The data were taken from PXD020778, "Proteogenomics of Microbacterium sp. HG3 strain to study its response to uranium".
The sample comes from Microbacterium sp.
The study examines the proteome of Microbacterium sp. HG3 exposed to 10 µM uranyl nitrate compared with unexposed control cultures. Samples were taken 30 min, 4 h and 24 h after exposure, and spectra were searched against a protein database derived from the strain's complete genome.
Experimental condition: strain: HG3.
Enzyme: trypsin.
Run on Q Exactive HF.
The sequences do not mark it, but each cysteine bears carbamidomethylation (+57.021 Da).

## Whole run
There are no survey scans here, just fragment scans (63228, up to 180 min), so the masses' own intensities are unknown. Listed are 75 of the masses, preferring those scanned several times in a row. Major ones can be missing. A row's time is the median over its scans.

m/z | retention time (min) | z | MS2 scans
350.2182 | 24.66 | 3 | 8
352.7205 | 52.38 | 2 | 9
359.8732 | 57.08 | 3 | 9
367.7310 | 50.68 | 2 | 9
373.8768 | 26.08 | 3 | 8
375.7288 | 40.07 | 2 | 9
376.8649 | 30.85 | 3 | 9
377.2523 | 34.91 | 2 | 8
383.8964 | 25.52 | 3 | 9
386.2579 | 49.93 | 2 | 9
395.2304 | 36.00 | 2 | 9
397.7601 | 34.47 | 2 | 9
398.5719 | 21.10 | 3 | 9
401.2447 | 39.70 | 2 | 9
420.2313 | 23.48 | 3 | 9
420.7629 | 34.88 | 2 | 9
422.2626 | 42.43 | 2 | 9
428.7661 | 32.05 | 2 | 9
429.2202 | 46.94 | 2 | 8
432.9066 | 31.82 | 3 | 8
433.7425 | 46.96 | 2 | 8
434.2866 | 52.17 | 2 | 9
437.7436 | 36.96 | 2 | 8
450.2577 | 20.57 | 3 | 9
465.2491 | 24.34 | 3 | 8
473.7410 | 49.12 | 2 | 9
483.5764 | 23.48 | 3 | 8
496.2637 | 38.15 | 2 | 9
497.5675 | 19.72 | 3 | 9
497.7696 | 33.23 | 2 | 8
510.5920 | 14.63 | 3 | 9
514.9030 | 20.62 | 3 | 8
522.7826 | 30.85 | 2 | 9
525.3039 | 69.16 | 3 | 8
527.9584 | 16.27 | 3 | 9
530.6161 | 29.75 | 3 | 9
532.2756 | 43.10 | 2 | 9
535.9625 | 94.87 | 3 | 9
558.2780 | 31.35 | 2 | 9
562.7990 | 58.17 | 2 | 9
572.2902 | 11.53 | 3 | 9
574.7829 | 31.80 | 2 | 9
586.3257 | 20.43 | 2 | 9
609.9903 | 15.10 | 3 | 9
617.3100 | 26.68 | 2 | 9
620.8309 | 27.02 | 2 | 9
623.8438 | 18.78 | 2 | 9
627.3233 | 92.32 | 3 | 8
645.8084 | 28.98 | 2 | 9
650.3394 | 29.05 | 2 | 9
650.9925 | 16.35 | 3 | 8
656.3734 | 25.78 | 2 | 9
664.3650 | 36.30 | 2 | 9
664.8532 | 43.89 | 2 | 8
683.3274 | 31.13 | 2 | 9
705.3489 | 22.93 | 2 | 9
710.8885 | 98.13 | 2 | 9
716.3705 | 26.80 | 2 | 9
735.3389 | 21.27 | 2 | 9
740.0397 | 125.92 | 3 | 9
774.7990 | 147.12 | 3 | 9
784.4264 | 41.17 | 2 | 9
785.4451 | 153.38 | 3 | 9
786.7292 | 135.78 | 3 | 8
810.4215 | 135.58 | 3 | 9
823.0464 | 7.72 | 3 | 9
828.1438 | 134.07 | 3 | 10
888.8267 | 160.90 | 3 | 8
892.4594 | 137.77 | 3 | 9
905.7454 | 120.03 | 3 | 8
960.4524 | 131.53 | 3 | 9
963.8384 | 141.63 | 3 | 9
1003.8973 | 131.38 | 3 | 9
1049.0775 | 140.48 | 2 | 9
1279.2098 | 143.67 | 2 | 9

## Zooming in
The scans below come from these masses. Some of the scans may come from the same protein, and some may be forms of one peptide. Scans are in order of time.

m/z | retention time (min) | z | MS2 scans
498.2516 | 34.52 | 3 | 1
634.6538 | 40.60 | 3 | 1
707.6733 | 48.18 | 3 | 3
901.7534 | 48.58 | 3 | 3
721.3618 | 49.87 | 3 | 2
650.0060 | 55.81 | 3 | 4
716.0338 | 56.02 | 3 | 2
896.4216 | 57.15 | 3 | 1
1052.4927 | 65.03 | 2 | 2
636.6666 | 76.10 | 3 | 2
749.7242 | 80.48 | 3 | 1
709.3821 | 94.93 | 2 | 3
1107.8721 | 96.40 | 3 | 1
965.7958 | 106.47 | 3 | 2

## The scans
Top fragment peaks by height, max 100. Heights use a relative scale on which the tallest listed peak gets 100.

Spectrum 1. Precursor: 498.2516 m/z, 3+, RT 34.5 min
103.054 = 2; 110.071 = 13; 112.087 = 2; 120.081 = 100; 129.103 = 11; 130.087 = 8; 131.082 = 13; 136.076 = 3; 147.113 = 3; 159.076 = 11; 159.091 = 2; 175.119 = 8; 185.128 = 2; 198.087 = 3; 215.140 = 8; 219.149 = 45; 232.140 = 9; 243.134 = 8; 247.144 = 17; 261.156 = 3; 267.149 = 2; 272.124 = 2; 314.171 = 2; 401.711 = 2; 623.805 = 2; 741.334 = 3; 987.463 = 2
Likeliest peptide: FVIESDDGEIRGR (confidence 90%)
Marked peaks: imm. F = 120.08, a2 = 219.15, b2 = 247.14, y2 = 232.14, internal IE = 243.13, internal IE-CO = 215.14, y1 = 175.12, y11(2+) = 623.81, imm. R-NH3 = 112.09, y7(2+) = 401.71

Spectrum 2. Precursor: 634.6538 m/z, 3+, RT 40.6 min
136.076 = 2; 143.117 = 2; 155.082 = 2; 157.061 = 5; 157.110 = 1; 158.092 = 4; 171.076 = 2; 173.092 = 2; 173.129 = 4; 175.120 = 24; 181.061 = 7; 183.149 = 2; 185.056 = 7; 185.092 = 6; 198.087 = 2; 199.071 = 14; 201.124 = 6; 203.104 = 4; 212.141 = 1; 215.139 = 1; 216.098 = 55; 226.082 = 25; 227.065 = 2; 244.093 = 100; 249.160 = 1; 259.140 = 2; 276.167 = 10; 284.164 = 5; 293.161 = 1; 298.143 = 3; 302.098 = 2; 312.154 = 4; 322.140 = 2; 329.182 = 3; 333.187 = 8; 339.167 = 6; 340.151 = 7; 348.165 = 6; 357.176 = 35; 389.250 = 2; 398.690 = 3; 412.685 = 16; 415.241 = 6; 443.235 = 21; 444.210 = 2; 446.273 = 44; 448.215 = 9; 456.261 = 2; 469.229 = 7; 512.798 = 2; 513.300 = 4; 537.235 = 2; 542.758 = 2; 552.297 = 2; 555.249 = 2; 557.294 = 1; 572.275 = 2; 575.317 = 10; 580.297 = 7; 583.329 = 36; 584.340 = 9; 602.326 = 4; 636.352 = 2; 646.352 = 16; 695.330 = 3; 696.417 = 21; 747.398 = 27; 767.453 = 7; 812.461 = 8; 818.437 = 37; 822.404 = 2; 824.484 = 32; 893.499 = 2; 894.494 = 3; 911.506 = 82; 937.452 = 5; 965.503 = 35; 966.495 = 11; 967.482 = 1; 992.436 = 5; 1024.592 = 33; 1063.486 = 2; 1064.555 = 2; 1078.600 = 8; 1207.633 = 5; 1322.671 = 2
Likeliest peptide: RGSAAHDELFATAEGITR (confidence 99%)
Marked peaks: internal GSA = 216.10, y4 = 446.27, y8 = 818.44, y9 = 965.50, y7 = 747.40, y1 = 175.12, b5 = 443.24, y6 = 646.35, b8(2+) = 412.69, y2 = 276.17, y5 = 575.32, y10 = 1078.60, b6 = 580.30, b9(2+) = 469.23, b7(2+) = 348.17, a5 = 415.24, b9 = 937.45, y11 = 1207.63, y1-NH3 = 158.09, b7 = 695.33, y2-NH3 = 259.14, y12 = 1322.67, internal GSA-H2O = 198.09, y3 = 389.25, b10(2+) = 542.76, y1-H2O = 157.11

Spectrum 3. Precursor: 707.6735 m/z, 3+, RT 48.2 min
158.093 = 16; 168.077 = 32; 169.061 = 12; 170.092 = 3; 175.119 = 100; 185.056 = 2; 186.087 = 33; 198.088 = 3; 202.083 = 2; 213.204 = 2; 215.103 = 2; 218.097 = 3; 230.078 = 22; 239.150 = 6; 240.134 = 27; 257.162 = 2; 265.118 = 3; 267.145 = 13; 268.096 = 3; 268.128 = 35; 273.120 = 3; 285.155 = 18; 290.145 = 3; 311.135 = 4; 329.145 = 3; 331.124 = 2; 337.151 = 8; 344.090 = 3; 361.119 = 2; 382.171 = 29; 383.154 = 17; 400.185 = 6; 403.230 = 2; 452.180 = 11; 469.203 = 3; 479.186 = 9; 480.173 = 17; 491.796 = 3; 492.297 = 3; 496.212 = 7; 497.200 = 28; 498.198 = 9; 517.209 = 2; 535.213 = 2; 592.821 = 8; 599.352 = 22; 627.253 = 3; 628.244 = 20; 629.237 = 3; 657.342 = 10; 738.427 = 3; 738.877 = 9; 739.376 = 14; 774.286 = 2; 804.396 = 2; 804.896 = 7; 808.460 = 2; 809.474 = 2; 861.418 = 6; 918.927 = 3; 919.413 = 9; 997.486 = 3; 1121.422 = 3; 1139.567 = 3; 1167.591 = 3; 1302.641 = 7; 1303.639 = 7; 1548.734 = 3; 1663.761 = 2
Likeliest peptide: QGVDNMYESDQVRPVLDR (confidence 99%)
Marked peaks: y1 = 175.12, b3-NH3 = 268.13, b2 = 186.09, b2-H2O = 168.08, b4-H2O = 382.17, b5-NH3 = 497.20, internal DN = 230.08, y5 = 599.35, b6-NH3 = 628.24, b3 = 285.16, b4-NH3 = 383.15, a2 = 158.09, y12(2+) 13C = 739.38, b3-H2O = 267.15, b2-NH3 = 169.06, y11(2+) = 657.34, y12(2+) = 738.88, y10(2+) = 592.82, b5-H2O = 496.21, b4 = 400.19, y14(2+) = 861.42, y6-NH3 = 738.43, internal VDN = 329.15, y2-NH3 = 273.12, y8(2+) 13C = 492.30, b6-H2O = 627.25, y8(2+) = 491.80, y15(2+) = 918.93, b10-H2O = 1121.42, y2 = 290.15, internal DN-CO = 202.08, y3 = 403.23, y13(2+) = 804.40, internal DNM = 361.12, internal SDQ = 331.12, internal VD = 215.10, a3 = 257.16

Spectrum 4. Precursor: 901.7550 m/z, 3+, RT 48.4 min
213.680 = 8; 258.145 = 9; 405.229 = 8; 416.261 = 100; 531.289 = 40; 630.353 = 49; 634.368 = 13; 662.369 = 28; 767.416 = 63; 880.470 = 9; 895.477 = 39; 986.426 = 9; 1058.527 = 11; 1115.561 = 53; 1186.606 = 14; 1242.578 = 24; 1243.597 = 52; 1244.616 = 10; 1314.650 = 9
Likeliest peptide: SAVGPIHFACSDM[Oxidation]AGAGYQHVDGAIR (confidence 99%)
Marked peaks: y4 = 416.26, y7 = 767.42, y10 = 1115.56, y12 = 1243.60, y6 = 630.35, y5 = 531.29, y8 = 895.48, b7 = 662.37, b12 = 1242.58, y11 = 1186.61, a7 = 634.37, y9 = 1058.53, y13 = 1314.65, b3 = 258.15, b9 = 880.47

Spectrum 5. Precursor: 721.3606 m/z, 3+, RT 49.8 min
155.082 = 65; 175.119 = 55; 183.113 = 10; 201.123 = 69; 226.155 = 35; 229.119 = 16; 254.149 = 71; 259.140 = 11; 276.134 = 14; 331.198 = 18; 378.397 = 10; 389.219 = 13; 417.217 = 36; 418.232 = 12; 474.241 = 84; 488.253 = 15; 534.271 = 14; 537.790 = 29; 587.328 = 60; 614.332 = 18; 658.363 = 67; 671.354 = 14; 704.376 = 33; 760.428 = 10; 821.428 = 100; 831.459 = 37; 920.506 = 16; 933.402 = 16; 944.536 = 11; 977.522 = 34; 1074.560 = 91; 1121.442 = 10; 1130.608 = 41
Likeliest peptide: TRQDLGM[Oxidation]DVDALADKVSPSK (confidence 90%)
Marked peaks: y11 = 1130.61, y8 = 831.46, y3 = 331.20, b5 = 614.33, b8 = 933.40, b6 = 671.35, y4 = 418.23, y9 = 944.54, y7 = 760.43

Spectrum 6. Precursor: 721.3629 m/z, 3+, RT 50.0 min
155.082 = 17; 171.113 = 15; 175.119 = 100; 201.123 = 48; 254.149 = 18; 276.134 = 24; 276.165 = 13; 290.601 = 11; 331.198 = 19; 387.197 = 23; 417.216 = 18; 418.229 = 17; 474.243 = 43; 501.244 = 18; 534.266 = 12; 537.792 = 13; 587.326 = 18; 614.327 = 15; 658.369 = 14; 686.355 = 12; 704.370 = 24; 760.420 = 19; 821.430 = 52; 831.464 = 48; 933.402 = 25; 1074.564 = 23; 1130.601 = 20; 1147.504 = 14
Same precursor as scan 5 and at about the same time. Recurring here: that scan's b5, b8, y3, y4, y7, y8 and y11.
Likeliest peptide: TRQDLGM[Oxidation]DVDALADKVSPSK (confidence 90%)
Marked peaks: y8 = 831.46, b8 = 933.40, y11 = 1130.60, y7 = 760.42, y3 = 331.20, b4 = 501.24, y4 = 418.23, b5 = 614.33, b10 = 1147.50

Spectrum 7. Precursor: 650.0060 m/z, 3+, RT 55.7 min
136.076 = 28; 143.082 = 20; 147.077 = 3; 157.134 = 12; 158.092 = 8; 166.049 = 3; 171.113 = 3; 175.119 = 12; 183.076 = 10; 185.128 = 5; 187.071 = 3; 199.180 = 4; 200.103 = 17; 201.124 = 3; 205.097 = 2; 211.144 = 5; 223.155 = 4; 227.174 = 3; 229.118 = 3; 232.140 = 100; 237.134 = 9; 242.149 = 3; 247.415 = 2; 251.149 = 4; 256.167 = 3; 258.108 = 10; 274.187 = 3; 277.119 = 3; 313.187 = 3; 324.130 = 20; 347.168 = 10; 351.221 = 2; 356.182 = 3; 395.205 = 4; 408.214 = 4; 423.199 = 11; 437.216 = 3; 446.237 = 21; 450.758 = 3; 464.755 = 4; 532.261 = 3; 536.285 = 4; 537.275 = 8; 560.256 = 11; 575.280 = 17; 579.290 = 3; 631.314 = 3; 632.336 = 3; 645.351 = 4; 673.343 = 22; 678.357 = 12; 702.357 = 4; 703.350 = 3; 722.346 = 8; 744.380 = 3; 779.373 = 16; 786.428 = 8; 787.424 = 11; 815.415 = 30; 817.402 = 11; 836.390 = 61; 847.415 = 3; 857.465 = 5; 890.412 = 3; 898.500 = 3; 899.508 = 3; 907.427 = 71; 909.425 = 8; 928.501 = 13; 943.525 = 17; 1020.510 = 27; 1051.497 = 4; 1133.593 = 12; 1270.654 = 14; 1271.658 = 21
Likeliest peptide: AAIGEHVHLLAGGFEVDGR (confidence 99%)
Marked peaks: y2 = 232.14, y9 = 907.43, y8 = 836.39, b8 = 815.42, y10 = 1020.51, y12 13C = 1271.66, y4 = 446.24, internal GEH = 324.13, b2 = 143.08, y5 = 575.28, y7 = 779.37, y12 = 1270.65, b9 = 928.50, y1 = 175.12, internal AI-CO = 157.13, y11 = 1133.59, b7 = 678.36, a8 = 787.42, internal GEHV = 423.20, y3 = 347.17, internal HV = 237.13, y6 = 722.35, y1-NH3 = 158.09, internal AI = 185.13, internal HL = 251.15, internal HL-CO = 223.16, internal LL-CO = 199.18, b9(2+) = 464.76, b8(2+) = 408.21, b6 = 579.29, internal IG = 171.11, internal IGEH = 437.22, internal LL = 227.17, internal AIG = 242.15, internal EV = 229.12, b3 = 256.17, b4 = 313.19, internal FE = 277.12, internal EV-CO = 201.12, internal GE = 187.07, internal GF = 205.10

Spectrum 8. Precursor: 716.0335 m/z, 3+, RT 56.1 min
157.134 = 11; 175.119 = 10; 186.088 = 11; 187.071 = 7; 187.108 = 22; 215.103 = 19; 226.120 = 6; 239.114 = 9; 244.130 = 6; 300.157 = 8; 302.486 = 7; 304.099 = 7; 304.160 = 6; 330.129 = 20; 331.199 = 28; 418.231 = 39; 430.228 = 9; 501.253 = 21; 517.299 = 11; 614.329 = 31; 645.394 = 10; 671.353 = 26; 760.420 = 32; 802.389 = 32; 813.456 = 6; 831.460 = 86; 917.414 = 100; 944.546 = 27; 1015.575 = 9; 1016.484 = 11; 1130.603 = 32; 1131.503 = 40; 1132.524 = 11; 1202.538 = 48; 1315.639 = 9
Against scan 5, the neutral mass is about 15.98 Da lighter. Shared peaks include that scan's b5, b6, y3, y4, y7, y8, y9 and y11. Moved by the same mass: that scan's b8 to 917.41.
Likeliest peptide: TRQDLGMDVDALADKVSPSK (confidence 99%)
Marked peaks: b8 = 917.41, y8 = 831.46, b11 = 1202.54, b10 = 1131.50, y4 = 418.23, y7 = 760.42, y11 = 1130.60, b7 = 802.39, b5 = 614.33, y3 = 331.20, y9 = 944.55, b6 = 671.35, internal VS = 187.11, internal DVD = 330.13, internal DV = 215.10, y5 = 517.30, b9 = 1016.48, y6 = 645.39, b12 = 1315.64, y10 = 1015.58, internal DKVS = 430.23, internal DAL = 300.16, internal DA = 187.07, internal GMD = 304.10, internal DK = 244.13, y8-H2O = 813.46

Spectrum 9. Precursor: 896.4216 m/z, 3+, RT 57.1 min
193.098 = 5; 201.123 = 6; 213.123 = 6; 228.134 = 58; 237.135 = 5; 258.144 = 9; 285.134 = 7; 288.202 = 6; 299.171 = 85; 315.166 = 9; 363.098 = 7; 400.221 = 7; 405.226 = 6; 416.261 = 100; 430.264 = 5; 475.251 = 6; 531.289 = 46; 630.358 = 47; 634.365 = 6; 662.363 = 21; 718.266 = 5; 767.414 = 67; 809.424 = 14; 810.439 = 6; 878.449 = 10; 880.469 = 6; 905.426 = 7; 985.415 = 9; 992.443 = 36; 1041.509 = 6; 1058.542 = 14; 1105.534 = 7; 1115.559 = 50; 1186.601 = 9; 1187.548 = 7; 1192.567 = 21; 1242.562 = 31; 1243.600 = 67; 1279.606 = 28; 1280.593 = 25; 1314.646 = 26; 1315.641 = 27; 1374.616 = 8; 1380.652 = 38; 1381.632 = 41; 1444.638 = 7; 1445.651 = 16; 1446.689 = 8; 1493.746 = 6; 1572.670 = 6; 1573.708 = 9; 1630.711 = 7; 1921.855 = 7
Compared with scan 4, the neutral mass is about 16.00 Da lighter. The peaks in common include that scan's y5, y6, y7, y9, y10, y11, y12 and y13.
Likeliest peptide: SAVGPIHFACSDMAGAGYQHVDGAIR (confidence 99%)
Marked peaks: y4 = 416.26, y12 = 1243.60, y7 = 767.41, y10 = 1115.56, y6 = 630.36, y5 = 531.29, b12 = 1242.56, y13 13C = 1315.64, y13 = 1314.65, b7 = 662.36, y9 = 1058.54, b8 = 809.42, y8-NH3 = 878.45, b3 = 258.14, b4 = 315.17, y11 = 1186.60, internal HF = 285.13, b14 = 1444.64, y16-NH3 = 1630.71, internal CSD = 363.10, a7 = 634.37, y2 = 288.20, y9-NH3 = 1041.51, b8(2+) = 405.23, b9 = 880.47, b16 = 1572.67, internal HV = 237.14
Probably co-isolated: LNALTSSLSEATEQEAK (2+, m/z 896.45): b2 = 228.13, b3 = 299.17, y4 = 475.25, y8 = 905.43, y10 = 1105.53, y11 = 1192.57, y12 = 1279.61, y13 = 1380.65

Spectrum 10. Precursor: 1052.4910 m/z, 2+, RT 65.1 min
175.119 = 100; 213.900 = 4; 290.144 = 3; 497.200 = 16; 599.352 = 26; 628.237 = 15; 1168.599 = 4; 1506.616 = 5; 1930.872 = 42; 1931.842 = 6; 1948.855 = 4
Against scan 3, this peptide measures about 17.03 Da lighter. The peaks in common include that scan's y1, y2 and y5.
Likeliest peptide: [Gln->pyro-Glu]-QGVDNMYESDQVRPVLDR (confidence 90%)
Marked peaks: y1 = 175.12, y5 = 599.35, b5 = 497.20, b6 = 628.24, y2 = 290.14

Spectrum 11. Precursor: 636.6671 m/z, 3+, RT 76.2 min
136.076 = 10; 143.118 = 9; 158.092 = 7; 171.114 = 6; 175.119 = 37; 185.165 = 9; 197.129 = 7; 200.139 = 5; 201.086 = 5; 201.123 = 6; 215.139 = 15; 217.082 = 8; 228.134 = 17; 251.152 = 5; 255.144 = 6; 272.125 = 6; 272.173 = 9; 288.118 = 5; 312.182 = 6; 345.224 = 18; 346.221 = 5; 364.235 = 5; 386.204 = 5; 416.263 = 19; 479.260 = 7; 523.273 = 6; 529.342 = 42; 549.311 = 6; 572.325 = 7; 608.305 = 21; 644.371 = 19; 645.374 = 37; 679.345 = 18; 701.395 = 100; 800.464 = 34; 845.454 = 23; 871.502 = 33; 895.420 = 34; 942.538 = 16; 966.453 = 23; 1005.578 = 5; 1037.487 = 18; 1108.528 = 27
Likeliest peptide: HLIDEATDAAAVGDLAGLR (confidence 99%)
Marked peaks: y7 = 701.40, y5 = 529.34, y1 = 175.12, b8 = 895.42, y8 = 800.46, y9 = 871.50, b11 = 1108.53, b9 = 966.45, b5 = 608.31, y6 = 644.37, y4 = 416.26, b10 = 1037.49, y3 = 345.22, b6 = 679.35, internal AVG = 228.13, y10 = 942.54, internal AV-CO = 143.12, internal TD = 217.08, y1-NH3 = 158.09, b4 = 479.26, internal AV = 171.11, internal VGD = 272.13, internal EA = 201.09, b3-H2O = 346.22, b2 = 251.15, b3 = 364.24, internal ATD = 288.12

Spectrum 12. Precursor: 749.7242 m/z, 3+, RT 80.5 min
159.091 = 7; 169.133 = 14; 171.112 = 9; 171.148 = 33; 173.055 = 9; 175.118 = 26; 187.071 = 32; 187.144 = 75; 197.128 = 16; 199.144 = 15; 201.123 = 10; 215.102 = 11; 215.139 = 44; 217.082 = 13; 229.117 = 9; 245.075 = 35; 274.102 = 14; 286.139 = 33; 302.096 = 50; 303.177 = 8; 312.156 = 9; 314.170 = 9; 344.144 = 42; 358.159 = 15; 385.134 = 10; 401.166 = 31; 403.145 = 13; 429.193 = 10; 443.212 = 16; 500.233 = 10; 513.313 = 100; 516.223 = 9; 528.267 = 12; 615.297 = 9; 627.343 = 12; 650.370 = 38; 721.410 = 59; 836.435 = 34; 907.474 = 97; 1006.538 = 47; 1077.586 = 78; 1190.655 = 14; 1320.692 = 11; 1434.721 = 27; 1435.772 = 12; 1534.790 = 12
Likeliest peptide: LTDGEVVVDEIAVADAHPLGAR (confidence 99%)
Marked peaks: y5 = 513.31, y9 = 907.47, y11 = 1077.59, a2 = 187.14, y7 = 721.41, internal DGE = 302.10, y10 = 1006.54, b2 = 215.14, internal VDE = 344.14, y6 = 650.37, internal DE = 245.08, y8 = 836.44, internal VV-CO = 171.15, internal GEV = 286.14, internal GE = 187.07, internal DGEV = 401.17, y14 = 1434.72, y1 = 175.12, internal VVDE = 443.21, b2-H2O = 197.13, internal DEI = 358.16, internal VV = 199.14, y12 = 1190.66, internal TDG = 274.10, internal TDGE = 403.15, internal TD = 217.08, internal VD = 215.10, internal EV-CO = 201.12, internal VVD = 314.17, b5 = 516.22, internal EV = 229.12, internal DG = 173.06, b3-H2O = 312.16, b6 = 615.30, internal AV = 171.11, y3 = 303.18

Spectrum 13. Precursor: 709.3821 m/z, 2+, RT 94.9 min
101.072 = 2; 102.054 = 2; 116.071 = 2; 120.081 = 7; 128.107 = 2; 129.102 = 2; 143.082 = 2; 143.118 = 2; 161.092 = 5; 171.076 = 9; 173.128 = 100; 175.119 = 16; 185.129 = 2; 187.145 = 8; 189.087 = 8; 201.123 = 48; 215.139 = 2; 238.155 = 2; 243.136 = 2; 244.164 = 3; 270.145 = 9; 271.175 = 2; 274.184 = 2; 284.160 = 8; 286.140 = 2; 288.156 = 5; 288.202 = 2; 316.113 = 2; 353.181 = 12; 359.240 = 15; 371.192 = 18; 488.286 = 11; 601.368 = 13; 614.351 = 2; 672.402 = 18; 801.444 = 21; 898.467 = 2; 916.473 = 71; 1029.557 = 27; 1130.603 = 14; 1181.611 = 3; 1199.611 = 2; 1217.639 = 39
Likeliest peptide: SLSTIDEALEALR (confidence 99%)
Marked peaks: a2 = 173.13, y8 = 916.47, b2 = 201.12, y11 = 1217.64, y9 = 1029.56, y7 = 801.44, y6 = 672.40, b4-H2O = 371.19, y1 = 175.12, y3 = 359.24, y10 = 1130.60, y5 = 601.37, y4 = 488.29, internal ST-H2O = 171.08, b3-H2O = 270.15, internal TI-CO = 187.15, internal ST = 189.09, b3 = 288.16, internal ST-CO = 161.09, y2 = 288.20, internal DEA = 316.11, internal AL = 185.13, internal TI = 215.14, imm. E = 102.05, y8-H2O = 898.47, internal LE = 243.14, y2-NH3 = 271.18

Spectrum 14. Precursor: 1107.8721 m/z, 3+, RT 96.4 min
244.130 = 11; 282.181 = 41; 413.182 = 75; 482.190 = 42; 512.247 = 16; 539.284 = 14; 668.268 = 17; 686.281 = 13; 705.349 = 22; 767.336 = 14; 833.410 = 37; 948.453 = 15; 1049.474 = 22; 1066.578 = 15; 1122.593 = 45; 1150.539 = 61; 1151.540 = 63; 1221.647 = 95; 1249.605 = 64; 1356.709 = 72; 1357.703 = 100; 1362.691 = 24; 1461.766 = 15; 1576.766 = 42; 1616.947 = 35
Likeliest peptide: no reliable match

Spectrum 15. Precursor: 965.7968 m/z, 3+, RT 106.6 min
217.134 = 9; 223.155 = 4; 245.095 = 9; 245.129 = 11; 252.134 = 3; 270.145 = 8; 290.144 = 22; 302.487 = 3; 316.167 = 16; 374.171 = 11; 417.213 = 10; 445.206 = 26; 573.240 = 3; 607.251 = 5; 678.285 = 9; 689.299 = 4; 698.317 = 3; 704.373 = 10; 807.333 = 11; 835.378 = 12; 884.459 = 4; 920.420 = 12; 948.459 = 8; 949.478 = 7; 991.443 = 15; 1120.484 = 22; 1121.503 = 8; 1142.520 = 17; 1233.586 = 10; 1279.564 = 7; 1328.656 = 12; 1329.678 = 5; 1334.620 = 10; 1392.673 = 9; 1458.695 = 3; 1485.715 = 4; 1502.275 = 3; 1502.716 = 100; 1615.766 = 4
Likeliest peptide: unidentified
Seems to contain ions of: APFEPM[Oxidation]PAGVEHIPATIEALEAAMDDR (3+, m/z 965.46): y2 = 290.14, b3 = 316.17, b4 = 445.21, y5 = 607.25, y6 = 678.29, b6 = 689.30, y7 = 807.33, y8 = 920.42, b11 = 1142.52, y11 = 1233.59, y12 = 1334.62, y14 = 1502.72

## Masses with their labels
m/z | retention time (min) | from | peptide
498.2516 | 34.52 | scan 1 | FVIESDDGEIRGR
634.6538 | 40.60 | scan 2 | RGSAAHDELFATAEGITR
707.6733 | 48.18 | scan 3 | QGVDNMYESDQVRPVLDR
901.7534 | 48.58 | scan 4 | SAVGPIHFACSDM[Oxidation]AGAGYQHVDGAIR
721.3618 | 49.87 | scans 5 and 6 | TRQDLGM[Oxidation]DVDALADKVSPSK
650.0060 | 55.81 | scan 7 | AAIGEHVHLLAGGFEVDGR
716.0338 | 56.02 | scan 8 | TRQDLGMDVDALADKVSPSK
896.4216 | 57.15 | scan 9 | SAVGPIHFACSDMAGAGYQHVDGAIR
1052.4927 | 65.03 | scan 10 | [Gln->pyro-Glu]-QGVDNMYESDQVRPVLDR
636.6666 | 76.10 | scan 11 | HLIDEATDAAAVGDLAGLR
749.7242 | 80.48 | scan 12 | LTDGEVVVDEIAVADAHPLGAR
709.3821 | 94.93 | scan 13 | SLSTIDEALEALR
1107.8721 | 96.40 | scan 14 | not assigned
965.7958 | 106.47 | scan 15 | not assigned